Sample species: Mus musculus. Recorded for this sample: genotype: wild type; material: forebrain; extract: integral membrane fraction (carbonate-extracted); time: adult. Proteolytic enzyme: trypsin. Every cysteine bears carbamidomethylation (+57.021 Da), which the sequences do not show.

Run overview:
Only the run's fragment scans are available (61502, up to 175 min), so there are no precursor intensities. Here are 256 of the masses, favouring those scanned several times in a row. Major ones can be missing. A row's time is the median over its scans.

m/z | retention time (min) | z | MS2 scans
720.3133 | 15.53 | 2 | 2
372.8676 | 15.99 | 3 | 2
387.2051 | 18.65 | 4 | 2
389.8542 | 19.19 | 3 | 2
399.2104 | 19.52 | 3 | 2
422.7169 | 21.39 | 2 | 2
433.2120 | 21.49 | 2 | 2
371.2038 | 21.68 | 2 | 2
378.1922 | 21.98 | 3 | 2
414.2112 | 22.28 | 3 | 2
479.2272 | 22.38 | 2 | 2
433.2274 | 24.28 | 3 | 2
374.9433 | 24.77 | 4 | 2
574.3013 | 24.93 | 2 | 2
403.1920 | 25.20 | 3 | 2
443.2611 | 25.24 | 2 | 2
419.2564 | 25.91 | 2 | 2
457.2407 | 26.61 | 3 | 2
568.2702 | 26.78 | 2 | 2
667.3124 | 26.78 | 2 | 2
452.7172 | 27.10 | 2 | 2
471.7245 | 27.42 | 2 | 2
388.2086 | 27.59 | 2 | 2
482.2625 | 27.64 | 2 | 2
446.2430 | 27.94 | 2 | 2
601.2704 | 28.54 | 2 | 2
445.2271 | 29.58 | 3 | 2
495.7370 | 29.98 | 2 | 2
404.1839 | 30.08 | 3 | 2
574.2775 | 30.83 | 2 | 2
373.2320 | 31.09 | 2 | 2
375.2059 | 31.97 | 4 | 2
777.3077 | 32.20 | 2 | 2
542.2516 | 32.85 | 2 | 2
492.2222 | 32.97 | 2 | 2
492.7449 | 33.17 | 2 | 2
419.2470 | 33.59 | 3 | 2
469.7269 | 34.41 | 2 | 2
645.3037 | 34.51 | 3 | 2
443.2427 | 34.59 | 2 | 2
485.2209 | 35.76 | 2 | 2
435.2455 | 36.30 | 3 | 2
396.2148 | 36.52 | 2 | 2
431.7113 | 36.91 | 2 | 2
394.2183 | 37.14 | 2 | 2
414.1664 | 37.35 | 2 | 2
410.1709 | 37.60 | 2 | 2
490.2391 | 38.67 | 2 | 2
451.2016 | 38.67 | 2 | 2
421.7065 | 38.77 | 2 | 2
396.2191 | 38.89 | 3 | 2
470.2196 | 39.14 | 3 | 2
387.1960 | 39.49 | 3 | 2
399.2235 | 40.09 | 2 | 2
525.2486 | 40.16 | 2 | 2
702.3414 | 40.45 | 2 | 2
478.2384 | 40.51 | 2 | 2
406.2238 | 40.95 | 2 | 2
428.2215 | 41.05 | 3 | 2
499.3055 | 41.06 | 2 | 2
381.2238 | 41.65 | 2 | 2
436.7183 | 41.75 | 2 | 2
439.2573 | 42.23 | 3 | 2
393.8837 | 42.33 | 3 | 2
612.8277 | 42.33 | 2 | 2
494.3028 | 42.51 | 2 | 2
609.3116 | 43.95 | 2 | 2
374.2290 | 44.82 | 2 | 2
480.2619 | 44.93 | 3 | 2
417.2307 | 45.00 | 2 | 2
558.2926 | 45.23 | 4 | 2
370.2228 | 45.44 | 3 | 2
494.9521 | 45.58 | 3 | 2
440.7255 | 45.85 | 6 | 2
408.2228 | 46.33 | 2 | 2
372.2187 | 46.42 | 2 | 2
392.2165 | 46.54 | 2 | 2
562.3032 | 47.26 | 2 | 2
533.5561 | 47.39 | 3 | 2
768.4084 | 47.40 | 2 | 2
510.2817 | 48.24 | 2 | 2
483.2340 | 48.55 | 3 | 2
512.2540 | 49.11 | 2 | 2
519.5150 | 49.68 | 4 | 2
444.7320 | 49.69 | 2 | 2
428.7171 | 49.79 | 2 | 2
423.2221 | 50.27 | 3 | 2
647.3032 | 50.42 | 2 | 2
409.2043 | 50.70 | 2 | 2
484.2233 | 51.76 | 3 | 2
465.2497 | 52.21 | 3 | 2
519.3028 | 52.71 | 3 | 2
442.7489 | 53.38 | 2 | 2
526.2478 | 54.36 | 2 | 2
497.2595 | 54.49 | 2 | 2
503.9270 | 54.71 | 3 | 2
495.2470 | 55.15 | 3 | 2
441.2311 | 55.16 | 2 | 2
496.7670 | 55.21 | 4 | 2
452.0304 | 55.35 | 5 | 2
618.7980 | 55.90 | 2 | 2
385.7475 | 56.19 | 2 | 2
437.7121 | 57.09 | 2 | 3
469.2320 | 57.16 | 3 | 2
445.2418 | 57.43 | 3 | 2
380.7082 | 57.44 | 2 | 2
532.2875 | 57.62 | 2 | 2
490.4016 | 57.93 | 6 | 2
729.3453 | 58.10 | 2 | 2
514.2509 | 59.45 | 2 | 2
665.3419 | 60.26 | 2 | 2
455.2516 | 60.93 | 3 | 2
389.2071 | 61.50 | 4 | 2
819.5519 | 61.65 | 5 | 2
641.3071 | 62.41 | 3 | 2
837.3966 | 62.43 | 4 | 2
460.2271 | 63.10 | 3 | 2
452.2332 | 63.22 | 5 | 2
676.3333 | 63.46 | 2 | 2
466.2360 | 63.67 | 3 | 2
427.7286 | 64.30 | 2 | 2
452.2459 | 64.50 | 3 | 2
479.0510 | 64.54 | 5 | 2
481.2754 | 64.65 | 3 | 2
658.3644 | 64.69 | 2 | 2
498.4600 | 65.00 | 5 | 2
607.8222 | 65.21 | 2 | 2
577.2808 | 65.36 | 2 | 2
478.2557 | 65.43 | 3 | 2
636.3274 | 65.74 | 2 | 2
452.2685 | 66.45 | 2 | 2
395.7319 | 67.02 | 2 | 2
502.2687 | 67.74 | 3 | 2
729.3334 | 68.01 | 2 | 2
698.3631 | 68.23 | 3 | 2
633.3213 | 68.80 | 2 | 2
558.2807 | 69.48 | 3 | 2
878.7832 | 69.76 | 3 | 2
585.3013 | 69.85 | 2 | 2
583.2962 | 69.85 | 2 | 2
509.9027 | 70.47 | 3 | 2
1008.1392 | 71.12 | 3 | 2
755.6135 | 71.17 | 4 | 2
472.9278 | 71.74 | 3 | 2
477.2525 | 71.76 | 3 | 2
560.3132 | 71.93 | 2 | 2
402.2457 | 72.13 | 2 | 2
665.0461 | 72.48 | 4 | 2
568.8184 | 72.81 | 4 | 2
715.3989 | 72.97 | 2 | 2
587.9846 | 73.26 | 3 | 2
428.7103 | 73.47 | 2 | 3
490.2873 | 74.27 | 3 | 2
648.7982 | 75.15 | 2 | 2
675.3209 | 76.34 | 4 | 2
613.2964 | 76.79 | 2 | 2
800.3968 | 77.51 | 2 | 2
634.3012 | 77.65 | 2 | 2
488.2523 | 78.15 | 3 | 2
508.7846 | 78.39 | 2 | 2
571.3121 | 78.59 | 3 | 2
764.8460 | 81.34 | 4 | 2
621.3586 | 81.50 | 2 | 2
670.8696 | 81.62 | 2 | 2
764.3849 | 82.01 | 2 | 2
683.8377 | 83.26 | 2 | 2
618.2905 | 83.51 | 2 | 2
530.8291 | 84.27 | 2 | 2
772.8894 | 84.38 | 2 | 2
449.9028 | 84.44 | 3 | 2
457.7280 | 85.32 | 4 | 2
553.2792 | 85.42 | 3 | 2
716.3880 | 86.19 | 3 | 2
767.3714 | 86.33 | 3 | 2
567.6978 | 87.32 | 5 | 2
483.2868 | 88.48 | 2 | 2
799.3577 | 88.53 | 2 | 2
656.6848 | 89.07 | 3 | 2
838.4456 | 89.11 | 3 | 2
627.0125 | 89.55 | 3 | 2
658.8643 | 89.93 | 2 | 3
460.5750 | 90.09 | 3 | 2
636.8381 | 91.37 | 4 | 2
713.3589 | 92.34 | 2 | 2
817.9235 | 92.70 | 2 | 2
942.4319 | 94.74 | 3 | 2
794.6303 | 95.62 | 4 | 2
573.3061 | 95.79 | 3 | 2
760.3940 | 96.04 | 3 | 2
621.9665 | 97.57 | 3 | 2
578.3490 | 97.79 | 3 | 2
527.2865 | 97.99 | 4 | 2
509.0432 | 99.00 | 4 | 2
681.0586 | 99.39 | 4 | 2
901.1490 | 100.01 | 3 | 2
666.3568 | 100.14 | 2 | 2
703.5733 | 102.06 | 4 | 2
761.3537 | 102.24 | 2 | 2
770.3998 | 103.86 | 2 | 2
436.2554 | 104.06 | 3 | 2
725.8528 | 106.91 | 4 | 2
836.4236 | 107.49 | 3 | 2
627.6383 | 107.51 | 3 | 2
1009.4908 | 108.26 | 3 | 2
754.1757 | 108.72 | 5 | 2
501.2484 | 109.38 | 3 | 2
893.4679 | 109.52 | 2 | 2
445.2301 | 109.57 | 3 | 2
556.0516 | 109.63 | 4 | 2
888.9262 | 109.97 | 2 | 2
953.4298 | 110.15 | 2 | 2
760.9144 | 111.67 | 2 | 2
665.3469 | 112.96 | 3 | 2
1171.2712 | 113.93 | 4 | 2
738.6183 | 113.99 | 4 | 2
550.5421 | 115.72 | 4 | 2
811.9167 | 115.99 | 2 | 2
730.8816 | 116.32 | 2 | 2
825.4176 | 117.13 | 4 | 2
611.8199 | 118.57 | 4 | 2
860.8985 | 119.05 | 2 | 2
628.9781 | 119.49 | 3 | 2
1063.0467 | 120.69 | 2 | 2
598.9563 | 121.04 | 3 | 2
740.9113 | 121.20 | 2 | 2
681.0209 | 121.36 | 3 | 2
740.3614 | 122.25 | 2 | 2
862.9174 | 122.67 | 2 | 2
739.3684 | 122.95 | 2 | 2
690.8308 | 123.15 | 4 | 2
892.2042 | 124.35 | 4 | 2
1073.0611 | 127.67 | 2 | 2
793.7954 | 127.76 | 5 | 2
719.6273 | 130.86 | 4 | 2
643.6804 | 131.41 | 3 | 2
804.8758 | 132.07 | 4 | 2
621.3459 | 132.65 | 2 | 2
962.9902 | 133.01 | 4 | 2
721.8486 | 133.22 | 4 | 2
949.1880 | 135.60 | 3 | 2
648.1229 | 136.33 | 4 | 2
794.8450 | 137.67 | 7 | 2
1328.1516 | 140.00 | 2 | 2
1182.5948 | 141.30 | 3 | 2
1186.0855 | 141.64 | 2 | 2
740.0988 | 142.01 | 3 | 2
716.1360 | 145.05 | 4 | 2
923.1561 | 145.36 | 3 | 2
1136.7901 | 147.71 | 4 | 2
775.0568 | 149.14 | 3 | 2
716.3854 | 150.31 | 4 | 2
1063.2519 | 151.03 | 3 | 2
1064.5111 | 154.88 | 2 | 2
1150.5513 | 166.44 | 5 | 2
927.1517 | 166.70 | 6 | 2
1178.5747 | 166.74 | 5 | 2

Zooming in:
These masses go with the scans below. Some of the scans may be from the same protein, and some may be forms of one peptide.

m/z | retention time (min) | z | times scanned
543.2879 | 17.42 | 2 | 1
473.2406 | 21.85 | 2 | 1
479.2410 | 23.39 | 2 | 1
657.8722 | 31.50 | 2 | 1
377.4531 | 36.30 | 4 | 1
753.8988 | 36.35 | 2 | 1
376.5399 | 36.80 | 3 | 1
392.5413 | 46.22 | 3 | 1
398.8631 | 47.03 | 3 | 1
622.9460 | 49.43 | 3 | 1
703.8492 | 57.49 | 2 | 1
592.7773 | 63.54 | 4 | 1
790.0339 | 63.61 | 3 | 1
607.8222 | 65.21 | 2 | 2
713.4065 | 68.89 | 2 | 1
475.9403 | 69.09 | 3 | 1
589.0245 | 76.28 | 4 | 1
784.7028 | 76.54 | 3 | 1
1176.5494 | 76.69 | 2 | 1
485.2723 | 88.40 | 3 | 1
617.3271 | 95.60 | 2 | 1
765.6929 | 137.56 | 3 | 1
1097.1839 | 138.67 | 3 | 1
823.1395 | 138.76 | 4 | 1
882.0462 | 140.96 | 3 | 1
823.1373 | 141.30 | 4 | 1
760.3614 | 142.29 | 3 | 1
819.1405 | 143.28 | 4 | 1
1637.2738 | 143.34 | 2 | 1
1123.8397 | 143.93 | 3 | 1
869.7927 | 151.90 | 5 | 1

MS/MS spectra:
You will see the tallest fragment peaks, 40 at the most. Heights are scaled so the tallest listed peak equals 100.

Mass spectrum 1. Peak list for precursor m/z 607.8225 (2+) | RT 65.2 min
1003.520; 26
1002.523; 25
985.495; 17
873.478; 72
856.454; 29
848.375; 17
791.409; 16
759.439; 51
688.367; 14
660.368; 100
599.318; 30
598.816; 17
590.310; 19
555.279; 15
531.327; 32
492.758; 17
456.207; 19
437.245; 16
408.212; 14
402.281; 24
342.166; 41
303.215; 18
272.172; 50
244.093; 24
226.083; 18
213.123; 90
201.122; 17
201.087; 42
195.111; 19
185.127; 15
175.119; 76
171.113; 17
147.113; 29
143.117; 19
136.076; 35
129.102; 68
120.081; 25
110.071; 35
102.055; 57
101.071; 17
Sequences that fit:
1. [+27.9949]-IAENVEEVKR (prob. 90%)
What each peak is: E immonium (102.055) | y1 (175.119) | a2 (185.127) | b2-H2O (195.111) | internal AE (201.087) | b2 (213.123) | internal EN-H2O (226.083) | internal EN (244.093) | y2 (303.215) | b3 (342.166) | y3 (402.281) | y7^2+ (437.245) | b4 (456.207) | y8-H2O^2+ (492.758) | y4 (531.327) | b5 (555.279) | parent-H2O^2+ (598.816) | parent-NH3^2+ (599.318) | y5 (660.368) | y6 (759.439) | y7-NH3 (856.454) | y7 (873.478) | y8-NH3 (985.495) | y8 (1002.523) | y8 iso1 (1003.520)

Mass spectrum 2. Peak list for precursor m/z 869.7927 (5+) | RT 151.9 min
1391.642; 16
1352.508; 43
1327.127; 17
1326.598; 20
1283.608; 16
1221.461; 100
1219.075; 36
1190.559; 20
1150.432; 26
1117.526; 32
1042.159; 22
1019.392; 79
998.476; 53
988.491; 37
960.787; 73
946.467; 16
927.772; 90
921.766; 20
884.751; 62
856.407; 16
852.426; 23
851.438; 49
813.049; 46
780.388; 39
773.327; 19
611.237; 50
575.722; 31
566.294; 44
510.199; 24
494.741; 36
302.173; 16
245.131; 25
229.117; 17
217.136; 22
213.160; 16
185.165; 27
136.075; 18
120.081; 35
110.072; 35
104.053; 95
Sequences that fit:
1. ELHDMFMDMAMLVESQGEMIDRIEYNVEHAVDYVER (prob. 90%)
What each peak is: M immonium (104.053) | H immonium (110.072) | F immonium (120.081) | Y immonium (136.075) | internal LV-CO (185.165) | internal LV (213.160) | internal ML-CO (217.136) | internal VE (229.117) | internal ML (245.131) | y8^2+ (494.741) | b8^2+ (510.199) | y4 (566.294) | b9^2+ (575.722) | b10^2+ (611.237) | b6 (773.327) | y6 (780.388) | y20^3+ (813.049) | y22^3+ (884.751) | y23^3+ (927.772) | y15^2+ (946.467) | y24^3+ (960.787) | y8 (988.491) | y25^3+ (998.476) | b8 (1019.392) | y26^3+ (1042.159) | y9 (1117.526) | b9 (1150.432) | y19^2+ (1190.559) | y20^2+ (1219.075) | b10 (1221.461) | y22^2+ (1326.598) | b11 (1352.508)

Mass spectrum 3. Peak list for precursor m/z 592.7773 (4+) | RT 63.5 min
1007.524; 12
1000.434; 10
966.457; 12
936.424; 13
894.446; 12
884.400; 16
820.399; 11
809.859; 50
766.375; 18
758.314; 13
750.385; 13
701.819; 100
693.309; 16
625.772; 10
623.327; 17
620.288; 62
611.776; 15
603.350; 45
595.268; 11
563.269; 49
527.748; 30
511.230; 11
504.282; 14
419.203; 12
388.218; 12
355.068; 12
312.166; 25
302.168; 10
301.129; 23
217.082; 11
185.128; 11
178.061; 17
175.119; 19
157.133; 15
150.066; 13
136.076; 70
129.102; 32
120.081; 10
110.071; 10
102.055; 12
Sequences that fit:
1. KFVEVM[+15.9949]SEYNATQSDYRER (prob. 99%)
What each peak is: E immonium (102.055) | F immonium (120.081) | Y immonium (136.076) | y1 (175.119) | internal SE (217.082) | y4^2+ (312.166) | b4 (504.282) | y12^3+ (511.230) | y8^2+ (527.748) | y9^2+ (563.269) | b5 (603.350) | y10-NH3^2+ (611.776) | y10^2+ (620.288) | y4 (623.327) | y11-NH3^2+ (693.309) | y11^2+ (701.819) | b6 (750.385) | y13^2+ (809.859) | b7-NH3 (820.399) | y7-NH3 (936.424) | b8 (966.457)

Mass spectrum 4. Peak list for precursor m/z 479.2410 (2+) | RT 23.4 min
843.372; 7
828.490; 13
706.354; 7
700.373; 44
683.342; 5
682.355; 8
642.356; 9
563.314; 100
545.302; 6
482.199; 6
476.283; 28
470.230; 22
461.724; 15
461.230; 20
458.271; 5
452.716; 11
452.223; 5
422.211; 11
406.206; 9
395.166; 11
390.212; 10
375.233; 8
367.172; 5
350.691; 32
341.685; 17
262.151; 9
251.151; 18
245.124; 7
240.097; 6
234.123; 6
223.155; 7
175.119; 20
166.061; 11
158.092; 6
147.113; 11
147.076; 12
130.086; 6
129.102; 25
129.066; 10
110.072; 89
Sequences that fit:
1. [+27.9949]-TQHSTLSR (prob. 90%)
What each peak is: H immonium (110.072) | y1-NH3 (158.092) | y1 (175.119) | b2-H2O (240.097) | y2-NH3 (245.124) | y2 (262.151) | y6-H2O^2+ (341.685) | y6^2+ (350.691) | a3 (367.172) | y3 (375.233) | b3 (395.166) | y7-NH3^2+ (406.206) | y4-H2O (458.271) | y4 (476.283) | b4 (482.199) | y5-H2O (545.302) | y5 (563.314) | y6-NH3 (683.342) | y6 (700.373)

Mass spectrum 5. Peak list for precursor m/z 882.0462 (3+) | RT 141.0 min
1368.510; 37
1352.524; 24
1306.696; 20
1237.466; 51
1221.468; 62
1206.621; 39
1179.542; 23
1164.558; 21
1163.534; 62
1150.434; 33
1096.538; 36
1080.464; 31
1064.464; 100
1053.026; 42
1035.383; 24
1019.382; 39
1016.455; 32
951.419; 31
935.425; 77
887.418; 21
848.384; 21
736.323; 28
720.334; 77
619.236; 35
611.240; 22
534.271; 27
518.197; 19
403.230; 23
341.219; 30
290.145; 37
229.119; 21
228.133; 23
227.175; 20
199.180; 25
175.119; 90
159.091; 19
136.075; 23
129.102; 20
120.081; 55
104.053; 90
Sequences that fit:
1. ELHDM[+15.9949]FMDMAMLVESQGEMIDR (prob. 35%)
2. ELHDMFM[+15.9949]DMAMLVESQGEMIDR (prob. 35%)
3. ELHDMFMDMAM[+15.9949]LVESQGEMIDR (prob. 25%)
Too few site-determining ions to place the modification firmly.
What each peak is, assuming the first: M immonium (104.053) | F immonium (120.081) | y1 (175.119) | internal VE (229.119) | y2 (290.145) | y3 (403.230) | b8^2+ (518.197) | y4 (534.271) | b10^2+ (619.236) | y6 (720.334) | y7 (848.384) | y8 (935.425) | b8 (1035.383) | y9 (1064.464) | y10 (1163.534) | b10 (1237.466) | b11 (1368.510)

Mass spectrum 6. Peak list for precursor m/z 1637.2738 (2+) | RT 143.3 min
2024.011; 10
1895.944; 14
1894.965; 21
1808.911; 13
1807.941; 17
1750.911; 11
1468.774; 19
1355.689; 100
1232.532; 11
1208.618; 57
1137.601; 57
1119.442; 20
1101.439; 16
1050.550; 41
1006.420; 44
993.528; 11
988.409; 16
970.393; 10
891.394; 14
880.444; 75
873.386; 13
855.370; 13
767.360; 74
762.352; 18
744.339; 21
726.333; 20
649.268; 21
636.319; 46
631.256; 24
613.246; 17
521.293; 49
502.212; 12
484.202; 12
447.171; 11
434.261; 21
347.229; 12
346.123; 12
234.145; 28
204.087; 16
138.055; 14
Sequences that fit:
1. TTTSEELEDMLESGNPAIFASGIIMDSSISK (prob. 99%)
What each peak is: y2 (234.145) | internal SEE (346.123) | y3 (347.229) | y4 (434.261) | internal TSEE (447.171) | b5-H2O (502.212) | y5 (521.293) | b6-H2O (631.256) | y6 (636.319) | b6 (649.268) | b7-H2O (744.339) | b7 (762.352) | y7 (767.360) | b8-H2O (873.386) | y8 (880.444) | b8 (891.394) | b9-H2O (988.409) | y9 (993.528) | b9 (1006.420) | y10 (1050.550) | b10-H2O (1119.442) | y12 (1208.618) | b11-H2O (1232.532) | y13 (1355.689) | y14 (1468.774) | y17 (1750.911) | y18 (1807.941) | y19 (1894.965) | y20 (2024.011)

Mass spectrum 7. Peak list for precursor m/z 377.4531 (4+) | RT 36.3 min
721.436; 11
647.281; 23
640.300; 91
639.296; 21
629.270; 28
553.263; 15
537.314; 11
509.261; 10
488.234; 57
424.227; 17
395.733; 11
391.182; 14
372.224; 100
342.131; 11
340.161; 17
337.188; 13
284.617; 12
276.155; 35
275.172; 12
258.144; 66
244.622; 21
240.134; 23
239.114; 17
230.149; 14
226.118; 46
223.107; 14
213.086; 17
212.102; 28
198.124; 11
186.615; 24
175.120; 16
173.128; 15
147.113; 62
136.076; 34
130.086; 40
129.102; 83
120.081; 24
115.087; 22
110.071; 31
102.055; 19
Sequences that fit:
1. KHSAILASPNPDEK (prob. 99%)
What each peak is: E immonium (102.055) | H immonium (110.071) | y1-H2O (129.102) | y1-NH3 (130.086) | y1 (147.113) | y4^2+ (244.622) | y2-H2O (258.144) | y2 (276.155) | internal PDE (342.131) | y3 (391.182) | b8-H2O^2+ (395.733) | b4 (424.227) | y4 (488.234) | b5 (537.314) | b7 (721.436)

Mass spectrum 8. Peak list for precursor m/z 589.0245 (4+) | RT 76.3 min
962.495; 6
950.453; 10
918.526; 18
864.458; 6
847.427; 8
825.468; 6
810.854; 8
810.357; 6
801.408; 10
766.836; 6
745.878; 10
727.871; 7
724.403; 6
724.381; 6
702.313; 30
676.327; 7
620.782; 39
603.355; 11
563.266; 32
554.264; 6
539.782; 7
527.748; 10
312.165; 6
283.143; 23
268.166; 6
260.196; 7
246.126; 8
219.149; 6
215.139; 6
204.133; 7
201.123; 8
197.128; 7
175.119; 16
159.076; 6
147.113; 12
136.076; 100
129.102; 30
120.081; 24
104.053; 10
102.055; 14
Relative to scan 3, the neutral mass is about 15.01 Da lighter. Recurring here: that scan's b5, y1, y4^2+, y8^2+ and y9^2+.
Sequences that fit:
1. KFVEVMSEYN[+0.9840]ATQSDYRER (prob. 99%)
What each peak is: E immonium (102.055) | M immonium (104.053) | F immonium (120.081) | Y immonium (136.076) | y1 (175.119) | y4^2+ (312.165) | y8^2+ (527.748) | y9-H2O^2+ (554.264) | y9^2+ (563.266) | b5 (603.355) | y10^2+ (620.782) | y11^2+ (702.313) | y12^2+ (766.836) | y13^2+ (810.357) | y13^2+ iso1 (810.854) | b8 (950.453)

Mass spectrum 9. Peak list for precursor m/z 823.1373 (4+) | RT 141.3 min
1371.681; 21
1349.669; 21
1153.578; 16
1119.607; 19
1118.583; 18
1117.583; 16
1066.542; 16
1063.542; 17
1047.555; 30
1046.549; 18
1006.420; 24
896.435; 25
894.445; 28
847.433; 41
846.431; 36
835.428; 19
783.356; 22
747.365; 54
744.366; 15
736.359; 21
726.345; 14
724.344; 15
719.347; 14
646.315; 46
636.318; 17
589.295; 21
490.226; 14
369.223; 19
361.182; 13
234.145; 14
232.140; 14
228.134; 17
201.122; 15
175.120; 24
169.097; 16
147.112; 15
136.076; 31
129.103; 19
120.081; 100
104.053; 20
Compared with scan 6, the neutral mass is about 15.99 Da heavier. Recurring here: that scan's b9, y2 and y6. Shifted by that mass: that scan's y7 to 783.356, y8 to 896.435, y10 to 1066.542, y13 to 1371.681.
Sequences that fit:
1. TTTSEELEDMLESGNPAIFASGIIM[+15.9949]DSSISK (prob. 90%)
What each peak is: M immonium (104.053) | F immonium (120.081) | y1-H2O (129.103) | y1 (147.112) | y2 (234.145) | y6 (636.318) | y7 (783.356) | y8 (896.435) | b9 (1006.420) | y10 (1066.542) | y11 (1153.578) | y13 (1371.681)
Likely co-fragmented peptide: QAADMILLDDNFASIVTGVEEGR [z=3] - y1 (175.120) | y2 (232.140) | y3 (361.182) | y4 (490.226) | y5 (589.295) | y6 (646.315) | y7 (747.365) | y8 (846.431) | y10 (1046.549) | y11 (1117.583)

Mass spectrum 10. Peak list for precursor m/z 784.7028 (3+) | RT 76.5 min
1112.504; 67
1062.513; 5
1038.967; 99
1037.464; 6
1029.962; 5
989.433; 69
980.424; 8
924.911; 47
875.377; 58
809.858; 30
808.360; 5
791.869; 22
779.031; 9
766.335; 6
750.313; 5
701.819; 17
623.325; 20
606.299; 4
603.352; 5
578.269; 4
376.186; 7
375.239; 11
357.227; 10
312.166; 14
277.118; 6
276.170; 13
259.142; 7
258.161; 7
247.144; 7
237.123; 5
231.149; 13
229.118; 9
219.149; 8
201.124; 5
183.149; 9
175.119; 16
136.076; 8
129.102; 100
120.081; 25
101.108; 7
Compared with scan 8, this peptide measures about 0.98 Da lighter. Shared peaks include scan 8's b5, y1 and y4^2+. Shifted by that mass, divided by the ion's charge: scan 8's y11^2+ to 701.819, y12^2+ to 766.335, y13^2+ to 809.858.
Sequences that fit:
1. KFVEVMSEYNATQSDYRER (prob. 99%)
What each peak is: a1 (101.108) | F immonium (120.081) | Y immonium (136.076) | y1 (175.119) | internal VE-CO (201.124) | internal FV-CO (219.149) | internal VE (229.118) | internal FV (247.144) | b2-H2O (258.161) | b2-NH3 (259.142) | b2 (276.170) | y4^2+ (312.166) | b3-H2O (357.227) | b3 (375.239) | internal FVE (376.186) | b5 (603.352) | y4-NH3 (606.299) | y4 (623.325) | y11^2+ (701.819) | y12^2+ (766.335) | parent-NH3^3+ (779.031) | y6-NH3 (808.360) | y13^2+ (809.858) | y14^2+ (875.377) | y15^2+ (924.911) | y16-H2O^2+ (980.424) | y16^2+ (989.433) | y17-H2O^2+ (1029.962) | y8-NH3 (1037.464) | y17^2+ (1038.967) | y18^2+ (1112.504)

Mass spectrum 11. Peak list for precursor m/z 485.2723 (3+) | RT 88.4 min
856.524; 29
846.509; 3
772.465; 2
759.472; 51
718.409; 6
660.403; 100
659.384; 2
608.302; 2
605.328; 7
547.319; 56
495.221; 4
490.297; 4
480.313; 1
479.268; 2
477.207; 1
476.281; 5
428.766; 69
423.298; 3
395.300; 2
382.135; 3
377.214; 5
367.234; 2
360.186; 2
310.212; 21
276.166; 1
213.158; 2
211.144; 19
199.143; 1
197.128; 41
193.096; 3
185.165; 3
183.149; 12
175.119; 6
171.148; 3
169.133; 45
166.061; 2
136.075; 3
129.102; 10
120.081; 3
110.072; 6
Sequences that fit:
1. [+27.9949]-HSEIIKLETSIR (prob. 25%)
2. HS[+27.9949]EIIKLETSIR (prob. 10%)
Too few site-determining ions to place the modification firmly.
What each peak is, assuming the first: H immonium (110.072) | b1 (166.061) | y1 (175.119) | b6-NH3^2+ (360.186) | b3 (382.135) | y4 (476.281) | b4-H2O (477.207) | parent-H2O^3+ (479.268) | b4 (495.221) | y5 (605.328) | b5 (608.302) | y6 (718.409) | y7 (846.509)

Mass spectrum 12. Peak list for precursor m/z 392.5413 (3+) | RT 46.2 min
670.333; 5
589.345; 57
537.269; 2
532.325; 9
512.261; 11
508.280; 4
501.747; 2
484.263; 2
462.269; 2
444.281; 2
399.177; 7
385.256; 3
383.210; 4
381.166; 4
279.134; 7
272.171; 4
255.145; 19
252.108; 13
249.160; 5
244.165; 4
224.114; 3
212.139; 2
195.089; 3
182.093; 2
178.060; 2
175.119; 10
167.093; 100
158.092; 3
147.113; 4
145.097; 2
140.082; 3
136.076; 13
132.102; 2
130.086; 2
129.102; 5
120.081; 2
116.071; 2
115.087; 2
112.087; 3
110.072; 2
Sequences that fit: no reliable match

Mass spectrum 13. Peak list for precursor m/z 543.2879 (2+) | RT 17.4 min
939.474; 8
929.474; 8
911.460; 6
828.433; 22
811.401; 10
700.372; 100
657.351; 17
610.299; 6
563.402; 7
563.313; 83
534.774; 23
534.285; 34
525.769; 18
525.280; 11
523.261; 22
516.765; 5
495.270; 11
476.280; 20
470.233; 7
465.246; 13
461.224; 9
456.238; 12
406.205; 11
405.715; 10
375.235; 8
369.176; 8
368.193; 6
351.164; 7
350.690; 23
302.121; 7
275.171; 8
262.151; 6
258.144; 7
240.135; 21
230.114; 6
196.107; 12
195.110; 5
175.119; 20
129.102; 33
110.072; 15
Compared with scan 4, this peptide measures about 128.09 Da heavier. Recurring here: that scan's y1, y2, y3, y4, y5, y6 and y6^2+. Shifted by that mass: scan 4's b3 to 523.261 (b4 here), b4 to 610.299 (b5 here).
Sequences that fit:
1. [+27.9949]-KTQHSTLSR (prob. 85%)
What each peak is: H immonium (110.072) | a1 (129.102) | y1 (175.119) | internal TQ (230.114) | b2-H2O (240.135) | b2 (258.144) | y2 (262.151) | y6^2+ (350.690) | b3-H2O (368.193) | b3-NH3 (369.176) | y3 (375.235) | y7-H2O^2+ (405.715) | y7-NH3^2+ (406.205) | b8^2+ (456.238) | y8^2+ (465.246) | y4 (476.280) | a4 (495.270) | b4 (523.261) | parent-H2O^2+ (534.285) | parent-NH3^2+ (534.774) | y5 (563.313) | b5 (610.299) | y6 (700.372) | y7-NH3 (811.401) | y7 (828.433) | b8 (911.460) | y8 (929.474)

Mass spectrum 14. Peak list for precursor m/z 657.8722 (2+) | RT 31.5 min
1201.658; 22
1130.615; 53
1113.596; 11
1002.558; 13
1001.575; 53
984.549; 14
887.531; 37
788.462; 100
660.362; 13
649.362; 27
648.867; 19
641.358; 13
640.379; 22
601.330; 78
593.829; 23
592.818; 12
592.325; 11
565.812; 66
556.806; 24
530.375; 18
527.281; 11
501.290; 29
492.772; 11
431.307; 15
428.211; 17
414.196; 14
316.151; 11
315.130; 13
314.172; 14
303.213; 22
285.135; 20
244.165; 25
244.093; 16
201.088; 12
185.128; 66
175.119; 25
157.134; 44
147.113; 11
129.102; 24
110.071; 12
Sequences that fit:
1. IAENVEEVKRK (prob. 99%)
What each peak is: y1-H2O (129.102) | y1 (147.113) | a2 (157.134) | b2 (185.128) | internal AE (201.088) | internal EN (244.093) | y2 (303.213) | b3 (314.172) | internal AEN (315.130) | internal AENV (414.196) | b4 (428.211) | y3 (431.307) | y8-NH3^2+ (492.772) | y8^2+ (501.290) | b5 (527.281) | y4 (530.375) | y9-H2O^2+ (556.806) | y9^2+ (565.812) | y10-H2O^2+ (592.325) | y10-NH3^2+ (592.818) | y10^2+ (601.330) | parent-H2O^2+ (648.867) | parent-NH3^2+ (649.362) | y6 (788.462) | y7 (887.531) | y8-NH3 (984.549) | y8 (1001.575) | y9-NH3 (1113.596) | y9 (1130.615) | y10 (1201.658)

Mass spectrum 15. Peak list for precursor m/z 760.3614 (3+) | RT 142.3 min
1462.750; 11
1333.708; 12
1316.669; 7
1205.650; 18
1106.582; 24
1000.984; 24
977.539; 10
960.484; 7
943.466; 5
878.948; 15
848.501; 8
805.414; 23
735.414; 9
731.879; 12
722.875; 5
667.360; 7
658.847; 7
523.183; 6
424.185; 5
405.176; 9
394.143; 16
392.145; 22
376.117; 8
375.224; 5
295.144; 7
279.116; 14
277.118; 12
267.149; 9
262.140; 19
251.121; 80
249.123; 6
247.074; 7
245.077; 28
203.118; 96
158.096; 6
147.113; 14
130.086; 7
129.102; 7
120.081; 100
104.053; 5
Sequences that fit:
1. FMDEFFEQVEEIRGFIDK (prob. 99%)
What each peak is: M immonium (104.053) | F immonium (120.081) | y1-H2O (129.102) | y1-NH3 (130.086) | y1 (147.113) | internal DE (245.077) | internal MD (247.074) | internal EF-CO (249.123) | a2 (251.121) | y2 (262.140) | internal FF-CO (267.149) | internal EF (277.118) | b2 (279.116) | internal FF (295.144) | y3 (375.224) | internal MDE (376.117) | internal DEF (392.145) | b3 (394.143) | internal FEQ (405.176) | internal EFF (424.185) | b4 (523.183) | y11-NH3^2+ (658.847) | y11^2+ (667.360) | y12-H2O^2+ (722.875) | y12^2+ (731.879) | y6 (735.414) | y13^2+ (805.414) | y7 (848.501) | y14^2+ (878.948) | y15^2+ (943.466) | y8 (977.539) | y16^2+ (1000.984) | y9 (1106.582) | y10 (1205.650) | y11 (1333.708) | y12 (1462.750)

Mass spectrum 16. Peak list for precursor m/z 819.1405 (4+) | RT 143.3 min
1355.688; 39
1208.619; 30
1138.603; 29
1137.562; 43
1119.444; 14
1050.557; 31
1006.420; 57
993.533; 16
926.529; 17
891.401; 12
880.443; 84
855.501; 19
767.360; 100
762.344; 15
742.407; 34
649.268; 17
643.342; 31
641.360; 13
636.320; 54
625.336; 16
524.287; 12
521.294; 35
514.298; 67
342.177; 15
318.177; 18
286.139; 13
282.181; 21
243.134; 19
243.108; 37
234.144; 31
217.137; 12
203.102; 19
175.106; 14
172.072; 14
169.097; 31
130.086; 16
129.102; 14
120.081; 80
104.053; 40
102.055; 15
The same neutral mass as scan 6, in a different charge state and at about the same time. Recurring here: scan 6's y5, y6, y7, y8, y9, y10, y12 and y13.
Sequences that fit:
1. TTTSEELEDMLESGNPAIFASGIIMDSSISK (prob. 99%)
What each peak is: E immonium (102.055) | M immonium (104.053) | F immonium (120.081) | y1-H2O (129.102) | y1-NH3 (130.086) | internal PA (169.097) | internal GN (172.072) | a2 (175.106) | b2 (203.102) | y2 (234.144) | internal EL (243.134) | internal PAI (282.181) | b3-H2O (286.139) | y5 (521.294) | y6 (636.320) | b6 (649.268) | b7 (762.344) | y7 (767.360) | y8 (880.443) | b8 (891.401) | y9 (993.533) | b9 (1006.420) | y10 (1050.557) | b10-H2O (1119.444) | y12 (1208.619) | y13 (1355.688)

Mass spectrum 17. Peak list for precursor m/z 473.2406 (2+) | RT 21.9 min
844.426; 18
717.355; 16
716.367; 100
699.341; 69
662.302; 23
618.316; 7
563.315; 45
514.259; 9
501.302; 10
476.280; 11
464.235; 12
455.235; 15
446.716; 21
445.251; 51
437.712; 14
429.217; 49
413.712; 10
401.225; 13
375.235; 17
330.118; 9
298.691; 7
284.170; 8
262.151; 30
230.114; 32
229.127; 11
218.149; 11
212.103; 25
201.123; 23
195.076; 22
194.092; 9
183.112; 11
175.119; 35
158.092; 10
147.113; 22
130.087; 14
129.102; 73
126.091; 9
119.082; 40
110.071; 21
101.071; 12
Compared with scan 4, the neutral mass is about 12.00 Da lighter. The peaks in common include that scan's y1, y2, y3, y4 and y5.
Sequences that fit:
1. TQH[+15.9949]STLSR (prob. 90%)
What each peak is: Q immonium (101.071) | H immonium (110.071) | y1-NH3 (158.092) | y1 (175.119) | internal LS-H2O (183.112) | internal LS (201.123) | b2-H2O (212.103) | b2 (230.114) | y2 (262.151) | y3 (375.235) | y7-H2O^2+ (413.712) | parent-H2O^2+ (464.235) | y4 (476.280) | y5 (563.315) | y6-NH3 (699.341) | y6 (716.367) | y7 (844.426)

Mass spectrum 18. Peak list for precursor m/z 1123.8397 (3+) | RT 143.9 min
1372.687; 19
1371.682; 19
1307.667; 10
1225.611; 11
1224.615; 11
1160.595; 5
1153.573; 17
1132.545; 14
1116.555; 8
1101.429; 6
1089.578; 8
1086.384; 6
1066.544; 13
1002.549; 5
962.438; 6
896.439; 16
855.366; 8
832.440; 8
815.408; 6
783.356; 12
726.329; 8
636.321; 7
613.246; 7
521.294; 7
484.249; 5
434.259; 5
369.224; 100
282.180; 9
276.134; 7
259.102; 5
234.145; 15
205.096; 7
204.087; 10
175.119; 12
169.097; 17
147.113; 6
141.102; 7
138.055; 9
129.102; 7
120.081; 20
Sequences that fit:
1. TTTS[+79.9663]EELEDMLESGNPAIFASGIIM[+15.9949]DSSISK (prob. 45%)
2. T[+79.9663]TTSEELEDMLESGNPAIFASGIIM[+15.9949]DSSISK (prob. 15%)
3. TT[+79.9663]TSEELEDMLESGNPAIFASGIIM[+15.9949]DSSISK (prob. 10%)
4. TTT[+79.9663]SEELEDMLESGNPAIFASGIIM[+15.9949]DSSISK (prob. 10%)
Too few site-determining ions to place the modification firmly.
What each peak is, assuming the first: F immonium (120.081) | y1-H2O (129.102) | y1 (147.113) | y2 (234.145) | internal SGN (259.102) | internal PAI (282.180) | y4 (434.259) | y5 (521.294) | y6 (636.321) | y7 (783.356) | y8-CH4SO (832.440) | y8 (896.439) | y10-CH4SO (1002.549) | y10 (1066.544) | b9 (1086.384) | y11-CH4SO (1089.578) | y11 (1153.573) | y12 (1224.615) | y12 iso1 (1225.611) | y13 (1371.682) | y13 iso1 (1372.687)

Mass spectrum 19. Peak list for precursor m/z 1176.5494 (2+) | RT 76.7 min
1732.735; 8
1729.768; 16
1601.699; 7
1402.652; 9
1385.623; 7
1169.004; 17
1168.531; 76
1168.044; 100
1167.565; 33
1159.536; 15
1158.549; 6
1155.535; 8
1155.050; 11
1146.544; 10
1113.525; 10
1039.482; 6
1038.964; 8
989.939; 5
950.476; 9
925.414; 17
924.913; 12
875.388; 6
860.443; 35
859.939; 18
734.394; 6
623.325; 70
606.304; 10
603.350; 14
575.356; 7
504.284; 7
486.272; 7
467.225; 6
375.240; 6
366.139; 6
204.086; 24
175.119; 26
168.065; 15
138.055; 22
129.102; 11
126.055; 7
The same neutral mass as scan 10, at another charge and at about the same time. Shared peaks include that scan's b3, b5, y1, y4, y14^2+, y15^2+ and y17^2+.
Sequences that fit:
1. KFVEVMSEYNATQSDYRER (prob. 99%)
What each peak is: y1 (175.119) | b3 (375.240) | b4-H2O (486.272) | b4 (504.284) | a5 (575.356) | b5 (603.350) | y4-NH3 (606.304) | y4 (623.325) | b6 (734.394) | y14^2+ (875.388) | y15^2+ (924.913) | y15^2+ iso1 (925.414) | b8 (950.476) | y17^2+ (1038.964) | b9 (1113.525) | parent-H2O^2+ (1167.565) | parent-NH3^2+ (1168.044) | y11-NH3 (1385.623) | y11 (1402.652) | y13-NH3 (1601.699) | b15 (1729.768) | y14-NH3 (1732.735)

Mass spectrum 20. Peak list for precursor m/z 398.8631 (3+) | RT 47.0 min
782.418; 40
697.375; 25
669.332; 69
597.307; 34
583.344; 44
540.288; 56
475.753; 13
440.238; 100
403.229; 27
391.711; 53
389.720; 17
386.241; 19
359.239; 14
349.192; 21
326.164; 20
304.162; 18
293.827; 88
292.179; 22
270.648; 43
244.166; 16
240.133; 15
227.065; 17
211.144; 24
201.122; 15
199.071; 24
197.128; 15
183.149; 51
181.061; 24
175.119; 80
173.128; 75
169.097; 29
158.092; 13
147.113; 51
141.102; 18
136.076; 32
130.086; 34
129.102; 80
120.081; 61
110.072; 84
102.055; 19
Sequences that fit:
1. EDAPLEHVER (prob. 99%)
What each peak is: a1 (102.055) | H immonium (110.072) | internal AP-CO (141.102) | y1-NH3 (158.092) | internal AP (169.097) | y1 (175.119) | internal PL-CO (183.149) | internal PL (211.144) | b2-H2O (227.065) | y4^2+ (270.648) | y7^3+ (293.827) | y2 (304.162) | y5-H2O^2+ (326.164) | y6^2+ (391.711) | y3 (403.229) | y7^2+ (440.238) | y8^2+ (475.753) | y4 (540.288) | y5 (669.332) | y6 (782.418)

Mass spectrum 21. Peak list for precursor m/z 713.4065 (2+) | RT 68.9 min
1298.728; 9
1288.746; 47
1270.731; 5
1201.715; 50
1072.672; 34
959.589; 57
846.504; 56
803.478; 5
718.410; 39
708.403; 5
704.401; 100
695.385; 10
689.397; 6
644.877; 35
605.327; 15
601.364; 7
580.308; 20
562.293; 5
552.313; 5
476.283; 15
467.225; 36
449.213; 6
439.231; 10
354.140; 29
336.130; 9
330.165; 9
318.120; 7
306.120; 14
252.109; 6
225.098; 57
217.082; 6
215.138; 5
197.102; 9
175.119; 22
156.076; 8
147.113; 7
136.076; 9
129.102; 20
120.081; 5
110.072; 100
Sequences that fit:
1. HSEIIKLETSIR (prob. 99%)
What each peak is: H immonium (110.072) | y1 (175.119) | a2 (197.102) | internal SE (217.082) | b2 (225.098) | internal SEI (330.165) | b3-H2O (336.130) | b3 (354.140) | a4 (439.231) | b4-H2O (449.213) | b4 (467.225) | y4 (476.283) | a5 (552.313) | b5-H2O (562.293) | b5 (580.308) | y10^2+ (601.364) | y5 (605.327) | y11^2+ (644.877) | parent-H2O^2+ (704.401) | b6 (708.403) | y6 (718.410) | b7-H2O (803.478) | y7 (846.504) | y8 (959.589) | y9 (1072.672) | y10 (1201.715) | y11-H2O (1270.731) | y11 (1288.746)

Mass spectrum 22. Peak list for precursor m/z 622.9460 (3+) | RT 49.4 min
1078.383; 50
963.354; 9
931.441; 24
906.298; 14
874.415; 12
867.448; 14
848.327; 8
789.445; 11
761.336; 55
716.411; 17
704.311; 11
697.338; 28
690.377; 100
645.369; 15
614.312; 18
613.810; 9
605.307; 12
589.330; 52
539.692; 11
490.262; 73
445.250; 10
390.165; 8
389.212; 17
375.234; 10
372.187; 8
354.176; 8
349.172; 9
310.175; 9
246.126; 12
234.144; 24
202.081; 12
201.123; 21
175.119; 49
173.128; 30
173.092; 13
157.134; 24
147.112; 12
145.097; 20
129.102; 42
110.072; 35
Sequences that fit:
1. TAKDSDDDDDVTVTVDR (prob. 99%)
What each peak is: a2 (145.097) | b2 (173.092) | internal VT-CO (173.128) | y1 (175.119) | internal VT (201.123) | y3-NH3 (372.187) | y3 (389.212) | y4 (490.262) | b10^2+ (539.692) | y5 (589.330) | y6 (690.377) | y7 (789.445) | b8 (848.327) | b9 (963.354) | b10 (1078.383)

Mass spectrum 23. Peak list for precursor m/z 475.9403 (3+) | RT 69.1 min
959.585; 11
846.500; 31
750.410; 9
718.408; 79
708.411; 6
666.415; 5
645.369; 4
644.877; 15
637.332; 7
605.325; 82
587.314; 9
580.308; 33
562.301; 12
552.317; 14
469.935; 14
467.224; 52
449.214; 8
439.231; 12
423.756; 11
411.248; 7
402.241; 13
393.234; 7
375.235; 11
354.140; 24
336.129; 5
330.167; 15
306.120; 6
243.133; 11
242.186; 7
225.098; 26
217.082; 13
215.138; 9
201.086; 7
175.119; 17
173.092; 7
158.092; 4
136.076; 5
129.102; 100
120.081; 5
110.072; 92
The same neutral mass as scan 21, at another charge and at about the same time. The peaks in common include scan 21's b4, b5, y1, y5, y6, y7, y8 and y11^2+.
Sequences that fit:
1. HSEIIKLETSIR (prob. 99%)
What each peak is: H immonium (110.072) | y1-NH3 (158.092) | y1 (175.119) | internal EI-CO (215.138) | internal SE (217.082) | b2 (225.098) | internal IK (242.186) | internal EI (243.133) | internal SEI (330.167) | b3-H2O (336.129) | b3 (354.140) | y3 (375.235) | b7-H2O^2+ (402.241) | b7^2+ (411.248) | y7^2+ (423.756) | a4 (439.231) | b4-H2O (449.214) | b4 (467.224) | parent-H2O^3+ (469.935) | a5 (552.317) | b5-H2O (562.301) | b5 (580.308) | y5-H2O (587.314) | y5 (605.325) | y11^2+ (644.877) | y6 (718.408) | y7 (846.500) | y8 (959.585)

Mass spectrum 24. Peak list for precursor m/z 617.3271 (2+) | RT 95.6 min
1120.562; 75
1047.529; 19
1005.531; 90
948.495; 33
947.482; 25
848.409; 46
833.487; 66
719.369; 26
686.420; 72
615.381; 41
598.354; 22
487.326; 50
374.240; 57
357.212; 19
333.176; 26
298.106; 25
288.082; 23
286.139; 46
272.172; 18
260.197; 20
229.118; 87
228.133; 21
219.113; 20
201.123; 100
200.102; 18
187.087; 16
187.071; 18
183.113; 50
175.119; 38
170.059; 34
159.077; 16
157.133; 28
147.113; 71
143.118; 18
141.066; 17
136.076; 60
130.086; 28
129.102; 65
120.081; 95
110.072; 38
Sequences that fit: unidentified
Some peaks fit a peptide that may have been co-isolated: ADVVESWIGEK [z=2] - y1 (147.113) | b2 (187.071) | b3 (286.139) | y3 (333.176) | y6 (719.369) | y7 (848.409) | y8 (947.482)

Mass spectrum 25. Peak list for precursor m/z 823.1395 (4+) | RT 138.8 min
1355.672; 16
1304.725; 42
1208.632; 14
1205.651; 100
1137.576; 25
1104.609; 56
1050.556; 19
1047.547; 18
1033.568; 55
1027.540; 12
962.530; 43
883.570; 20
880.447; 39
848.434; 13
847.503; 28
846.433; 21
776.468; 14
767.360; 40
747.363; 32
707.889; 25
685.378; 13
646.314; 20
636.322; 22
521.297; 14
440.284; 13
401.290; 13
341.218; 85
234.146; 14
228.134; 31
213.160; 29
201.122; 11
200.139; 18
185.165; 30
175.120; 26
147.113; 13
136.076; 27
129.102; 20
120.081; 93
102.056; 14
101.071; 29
Same precursor as scan 9, but 3 min earlier. A modification may sit on another residue here, which would move the fragments between the two sites. Recurring here: that scan's y1, y2 and y6.
Sequences that fit:
1. TTTSEELEDM[+15.9949]LESGNPAIFASGIIMDSSISK (prob. 90%)
What each peak is: E immonium (102.056) | F immonium (120.081) | y1-H2O (129.102) | y1 (147.113) | y2 (234.146) | y5 (521.297) | y6 (636.322) | y7 (767.360) | y8 (880.447) | y10 (1050.556) | y11 (1137.576) | y12 (1208.632) | y13 (1355.672)
Likely co-fragmented peptide: IVQVTAADAFLDLIR [z=2] - y1 (175.120) | b2 (213.160) | b3 (341.218) | y3 (401.290) | y6 (776.468) | y7 (847.503) | y8 (962.530) | y9 (1033.568) | y10 (1104.609) | y11 (1205.651) | y12 (1304.725)

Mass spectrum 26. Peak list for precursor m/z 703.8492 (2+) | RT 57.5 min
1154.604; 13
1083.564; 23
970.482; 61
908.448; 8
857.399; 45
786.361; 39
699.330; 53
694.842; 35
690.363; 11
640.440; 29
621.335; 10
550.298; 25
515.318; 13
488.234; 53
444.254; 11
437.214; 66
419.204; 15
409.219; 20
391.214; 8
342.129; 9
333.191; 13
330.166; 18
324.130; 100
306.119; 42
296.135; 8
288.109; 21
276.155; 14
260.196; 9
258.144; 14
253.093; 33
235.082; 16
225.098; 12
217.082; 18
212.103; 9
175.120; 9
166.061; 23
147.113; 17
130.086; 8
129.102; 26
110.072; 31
Against scan 7, the neutral mass is about 100.10 Da lighter. Shared peaks include scan 7's y1, y2 and y4. Shifted by that mass: that scan's b4 to 324.130 (b3 here), b5 to 437.214 (b4 here), b7 to 621.335 (b6 here).
Sequences that fit:
1. [+27.9949]-HSAILASPNPDEK (prob. 90%)
What each peak is: H immonium (110.072) | y1-H2O (129.102) | y1-NH3 (130.086) | y1 (147.113) | b1 (166.061) | internal PN (212.103) | a2 (225.098) | b2-H2O (235.082) | b2 (253.093) | y2-H2O (258.144) | y2 (276.155) | a3 (296.135) | b3-H2O (306.119) | b3 (324.130) | internal PDE (342.129) | a4 (409.219) | b4-H2O (419.204) | b4 (437.214) | y4 (488.234) | b5 (550.298) | b6 (621.335) | parent-H2O^2+ (694.842) | y6 (699.330) | y7 (786.361) | y8 (857.399) | y9 (970.482) | y10 (1083.564) | y11 (1154.604)

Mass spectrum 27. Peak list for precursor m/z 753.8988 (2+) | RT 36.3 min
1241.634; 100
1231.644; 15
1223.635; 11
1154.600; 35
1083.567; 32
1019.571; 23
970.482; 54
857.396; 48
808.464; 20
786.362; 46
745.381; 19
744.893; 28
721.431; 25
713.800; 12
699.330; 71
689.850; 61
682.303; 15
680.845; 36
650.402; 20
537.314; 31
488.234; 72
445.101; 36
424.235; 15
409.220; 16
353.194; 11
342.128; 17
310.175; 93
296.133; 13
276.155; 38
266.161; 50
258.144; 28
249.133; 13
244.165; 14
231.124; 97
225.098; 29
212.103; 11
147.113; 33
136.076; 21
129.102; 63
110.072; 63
Same neutral mass as scan 7, at another charge and at about the same time. Shared peaks include scan 7's b5, b7, y1, y2 and y4.
Sequences that fit:
1. KHSAILASPNPDEK (prob. 99%)
What each peak is: H immonium (110.072) | y1-H2O (129.102) | y1 (147.113) | internal PN (212.103) | internal HS (225.098) | b2-NH3 (249.133) | y2-H2O (258.144) | b2 (266.161) | y2 (276.155) | internal HSA (296.133) | internal PDE (342.128) | b3 (353.194) | internal HSAI (409.220) | y4 (488.234) | b5 (537.314) | b6 (650.402) | b13^2+ (680.845) | y6-NH3 (682.303) | y13^2+ (689.850) | y6 (699.330) | b7 (721.431) | parent-H2O^2+ (744.893) | parent-NH3^2+ (745.381) | y7 (786.362) | b8 (808.464) | y8 (857.396) | y9 (970.482) | b10 (1019.571) | y10 (1083.567) | y11 (1154.600) | y12-H2O (1223.635) | b12 (1231.644) | y12 (1241.634)

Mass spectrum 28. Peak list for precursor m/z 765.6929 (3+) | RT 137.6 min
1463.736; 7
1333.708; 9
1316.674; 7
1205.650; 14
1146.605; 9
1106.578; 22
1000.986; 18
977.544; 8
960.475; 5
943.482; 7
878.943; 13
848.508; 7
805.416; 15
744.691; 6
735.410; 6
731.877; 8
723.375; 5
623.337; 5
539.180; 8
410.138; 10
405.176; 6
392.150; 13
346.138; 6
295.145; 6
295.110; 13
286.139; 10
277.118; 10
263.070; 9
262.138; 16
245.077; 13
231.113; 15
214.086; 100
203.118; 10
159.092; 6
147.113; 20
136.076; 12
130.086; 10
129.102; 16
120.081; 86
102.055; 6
Compared with scan 15, this peptide measures about 15.99 Da heavier. The peaks in common include scan 15's y9, y10, y11, y12^2+, y13^2+, y14^2+, y15^2+ and y16^2+. Shifted by that mass: scan 15's b2 to 295.110, b3 to 410.138, b4 to 539.180.
Sequences that fit:
1. FM[+15.9949]DEFFEQVEEIRGFIDK (prob. 99%)
What each peak is: E immonium (102.055) | F immonium (120.081) | y1-H2O (129.102) | y1-NH3 (130.086) | y1 (147.113) | b2-CH4SO (231.113) | internal DE (245.077) | y2 (262.138) | internal M[+15.9949]D (263.070) | internal EF (277.118) | b2 (295.110) | internal FF (295.145) | b3-CH4SO (346.138) | internal FEQ (405.176) | b3 (410.138) | b4 (539.180) | y12-NH3^2+ (723.375) | y12^2+ (731.877) | y6 (735.410) | y13^2+ (805.416) | y7 (848.508) | y14^2+ (878.943) | y15^2+ (943.482) | y8 (977.544) | y16^2+ (1000.986) | y9 (1106.578) | y10 (1205.650) | y11-NH3 (1316.674) | y11 (1333.708)

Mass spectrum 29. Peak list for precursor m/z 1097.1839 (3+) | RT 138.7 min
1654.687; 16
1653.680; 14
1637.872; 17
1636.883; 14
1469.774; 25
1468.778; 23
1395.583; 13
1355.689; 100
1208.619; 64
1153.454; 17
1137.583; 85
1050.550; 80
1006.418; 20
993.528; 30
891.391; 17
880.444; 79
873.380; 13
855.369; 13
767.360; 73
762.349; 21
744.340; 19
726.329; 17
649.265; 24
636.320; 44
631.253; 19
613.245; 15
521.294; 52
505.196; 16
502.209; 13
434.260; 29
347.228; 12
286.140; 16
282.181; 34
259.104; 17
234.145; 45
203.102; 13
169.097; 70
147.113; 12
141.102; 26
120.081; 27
The same neutral mass as scan 25, in a different charge state and at about the same time. Shared peaks include scan 25's y5, y6, y7, y8, y10, y11, y12 and y13.
Sequences that fit:
1. TTTSEELEDM[+15.9949]LESGNPAIFASGIIMDSSISK (prob. 99%)
What each peak is: F immonium (120.081) | internal PA-CO (141.102) | y1 (147.113) | internal PA (169.097) | b2 (203.102) | y2 (234.145) | internal SGN (259.104) | internal PAI (282.181) | b3-H2O (286.140) | y3 (347.228) | y4 (434.260) | b5-H2O (502.209) | internal LEDM[+15.9949] (505.196) | y5 (521.294) | b6-H2O (631.253) | y6 (636.320) | b6 (649.265) | b7-H2O (744.340) | b7 (762.349) | y7 (767.360) | b8-H2O (873.380) | y8 (880.444) | b8 (891.391) | y9 (993.528) | b9 (1006.418) | y10 (1050.550) | y11 (1137.583) | b10 (1153.454) | y12 (1208.619) | y13 (1355.689) | b12 (1395.583) | y14 (1468.778) | y14 iso1 (1469.774) | b15 (1653.680) | b15 iso1 (1654.687)

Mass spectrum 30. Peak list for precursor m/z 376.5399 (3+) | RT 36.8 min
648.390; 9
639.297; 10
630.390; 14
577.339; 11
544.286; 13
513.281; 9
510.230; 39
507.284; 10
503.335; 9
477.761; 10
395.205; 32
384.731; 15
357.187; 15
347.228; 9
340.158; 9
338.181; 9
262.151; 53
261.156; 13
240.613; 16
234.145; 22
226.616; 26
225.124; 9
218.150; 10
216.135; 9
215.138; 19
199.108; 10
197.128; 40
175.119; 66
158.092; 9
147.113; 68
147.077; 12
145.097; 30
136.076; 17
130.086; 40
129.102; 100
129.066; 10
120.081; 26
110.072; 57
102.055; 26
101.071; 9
Sequences that fit:
1. [+27.9949]-KDAHSTLLSK (prob. 15%)
2. K[+27.9949]DAHSTLLSK (prob. 15%)
Too few site-determining ions to place the modification firmly.
What each peak is, assuming the first: H immonium (110.072) | a1 (129.102) | y1-NH3 (130.086) | y1 (147.113) | y2-H2O (216.135) | y2 (234.145) | b4^2+ (240.613) | y3 (347.228) | y6 (648.390)

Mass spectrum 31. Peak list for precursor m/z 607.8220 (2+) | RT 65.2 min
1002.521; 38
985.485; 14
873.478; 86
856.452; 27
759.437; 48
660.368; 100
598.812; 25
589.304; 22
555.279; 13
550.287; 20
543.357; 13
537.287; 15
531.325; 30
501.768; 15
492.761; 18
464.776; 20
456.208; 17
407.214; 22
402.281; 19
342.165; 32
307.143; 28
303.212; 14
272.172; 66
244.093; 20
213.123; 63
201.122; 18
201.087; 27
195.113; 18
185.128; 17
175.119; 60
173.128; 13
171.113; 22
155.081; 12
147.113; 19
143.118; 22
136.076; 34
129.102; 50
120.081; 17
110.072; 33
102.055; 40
Same precursor as scan 1 and at about the same time. Recurring here: that scan's y1, y2, y3, y4, y5, y6, y7 and y8.
Sequences that fit:
1. [+27.9949]-IAENVEEVKR (prob. 90%)
What each peak is: E immonium (102.055) | y1 (175.119) | a2 (185.128) | b2-H2O (195.113) | internal AE (201.087) | b2 (213.123) | internal EN (244.093) | y2 (303.212) | b3 (342.165) | y3 (402.281) | b4 (456.208) | y8-H2O^2+ (492.761) | y8^2+ (501.768) | y4 (531.325) | y9^2+ (537.287) | b5 (555.279) | parent-H2O^2+ (598.812) | y5 (660.368) | y6 (759.437) | y7-NH3 (856.452) | y7 (873.478) | y8 (1002.521)

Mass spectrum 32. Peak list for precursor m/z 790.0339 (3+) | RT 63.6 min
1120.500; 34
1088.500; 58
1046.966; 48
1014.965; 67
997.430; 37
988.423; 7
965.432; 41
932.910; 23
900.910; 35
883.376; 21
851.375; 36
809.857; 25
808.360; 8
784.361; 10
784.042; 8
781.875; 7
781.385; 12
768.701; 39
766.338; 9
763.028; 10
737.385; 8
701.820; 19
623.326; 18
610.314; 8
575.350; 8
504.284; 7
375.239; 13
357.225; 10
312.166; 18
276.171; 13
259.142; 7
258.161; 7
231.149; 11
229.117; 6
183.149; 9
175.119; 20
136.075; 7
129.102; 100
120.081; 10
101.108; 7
Same neutral mass as scan 3, at another charge and at about the same time. Shared peaks include that scan's b4, y1, y4, y4^2+, y11^2+ and y13^2+.
Sequences that fit:
1. KFVEVM[+15.9949]SEYNATQSDYRER (prob. 99%)
What each peak is: a1 (101.108) | F immonium (120.081) | Y immonium (136.075) | y1 (175.119) | internal VE (229.117) | b2-H2O (258.161) | b2-NH3 (259.142) | b2 (276.171) | y4^2+ (312.166) | b3-H2O (357.225) | b3 (375.239) | b4 (504.284) | y4 (623.326) | y11^2+ (701.820) | y12^2+ (766.338) | parent-CH4SO^3+ (768.701) | parent-NH3^3+ (784.361) | y6-NH3 (808.360) | y13^2+ (809.857) | y14-CH4SO^2+ (851.375) | y14^2+ (883.376) | y15-CH4SO^2+ (900.910) | y15^2+ (932.910) | y16-CH4SO^2+ (965.432) | y16-H2O^2+ (988.423) | y16^2+ (997.430) | y17-CH4SO^2+ (1014.965) | y17^2+ (1046.966) | y18-CH4SO^2+ (1088.500) | y18^2+ (1120.500)

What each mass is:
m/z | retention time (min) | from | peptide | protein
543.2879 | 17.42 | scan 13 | [+27.9949]-KTQHSTLSR | Stx1a (or a close relative)
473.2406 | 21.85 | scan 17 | TQH[+15.9949]STLSR | Stx1a (or a close relative)
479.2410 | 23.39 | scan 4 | [+27.9949]-TQHSTLSR | Stx1a (or a close relative)
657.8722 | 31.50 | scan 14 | IAENVEEVKRK | Stx1a
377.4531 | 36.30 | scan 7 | KHSAILASPNPDEK | Stx1a
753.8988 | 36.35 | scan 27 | KHSAILASPNPDEK | Stx1a
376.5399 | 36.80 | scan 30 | [+27.9949]-KDAHSTLLSK (only a guess) | Nipsnap1, if the peptide is right
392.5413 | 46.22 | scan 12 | no label | -
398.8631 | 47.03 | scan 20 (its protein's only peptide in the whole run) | EDAPLEHVER | Kcnip3 (rests on one peptide)
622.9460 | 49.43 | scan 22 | TAKDSDDDDDVTVTVDR | Stx1a
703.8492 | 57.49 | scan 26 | [+27.9949]-HSAILASPNPDEK | Stx1a
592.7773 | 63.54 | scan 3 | KFVEVM[+15.9949]SEYNATQSDYRER | Stx1a
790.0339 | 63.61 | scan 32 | KFVEVM[+15.9949]SEYNATQSDYRER | Stx1a
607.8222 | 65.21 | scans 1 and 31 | [+27.9949]-IAENVEEVKR | Stx1a
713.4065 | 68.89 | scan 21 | HSEIIKLETSIR | Stx1a
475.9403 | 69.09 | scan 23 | HSEIIKLETSIR | Stx1a
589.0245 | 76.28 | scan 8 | KFVEVMSEYN[+0.9840]ATQSDYRER | Stx1a
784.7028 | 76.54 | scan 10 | KFVEVMSEYNATQSDYRER | Stx1a
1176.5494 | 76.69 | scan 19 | KFVEVMSEYNATQSDYRER | Stx1a
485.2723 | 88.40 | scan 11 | [+27.9949]-HSEIIKLETSIR (only a guess) | Stx1a, if the peptide is right
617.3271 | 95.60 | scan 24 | no label | -
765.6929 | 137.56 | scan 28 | FM[+15.9949]DEFFEQVEEIRGFIDK | Stx1a
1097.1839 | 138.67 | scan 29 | TTTSEELEDM[+15.9949]LESGNPAIFASGIIMDSSISK | Stx1a
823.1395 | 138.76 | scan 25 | TTTSEELEDM[+15.9949]LESGNPAIFASGIIMDSSISK | Stx1a
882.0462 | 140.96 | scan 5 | ELHDM[+15.9949]FMDMAMLVESQGEMIDR (site uncertain) | Stx1a
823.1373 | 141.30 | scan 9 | TTTSEELEDMLESGNPAIFASGIIM[+15.9949]DSSISK | Stx1a
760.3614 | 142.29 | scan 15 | FMDEFFEQVEEIRGFIDK | Stx1a
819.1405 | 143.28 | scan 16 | TTTSEELEDMLESGNPAIFASGIIMDSSISK | Stx1a
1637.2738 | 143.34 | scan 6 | TTTSEELEDMLESGNPAIFASGIIMDSSISK | Stx1a
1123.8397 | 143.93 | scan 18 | TTTS[+79.9663]EELEDMLESGNPAIFASGIIM[+15.9949]DSSISK (site uncertain) | Stx1a
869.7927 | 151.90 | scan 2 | ELHDMFMDMAMLVESQGEMIDRIEYNVEHAVDYVER | Stx1a

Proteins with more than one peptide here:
- Scans 1, 2, 3, 4, 5, 6, 7, 8, 9, 10, 13, 14, 15, 16, 17, 18, 19, 21, 22, 23, 25, 26, 27, 28, 29, 31 and 32: 13 peptides of Syntaxin-1A (Stx1a, O35526). These scans cover residues 10-26, 29-70, 117-144, 159-189 and 199-246 of its 288 residues. 2 of the peptides could also come from a close relative. Scan 11 may belong here too.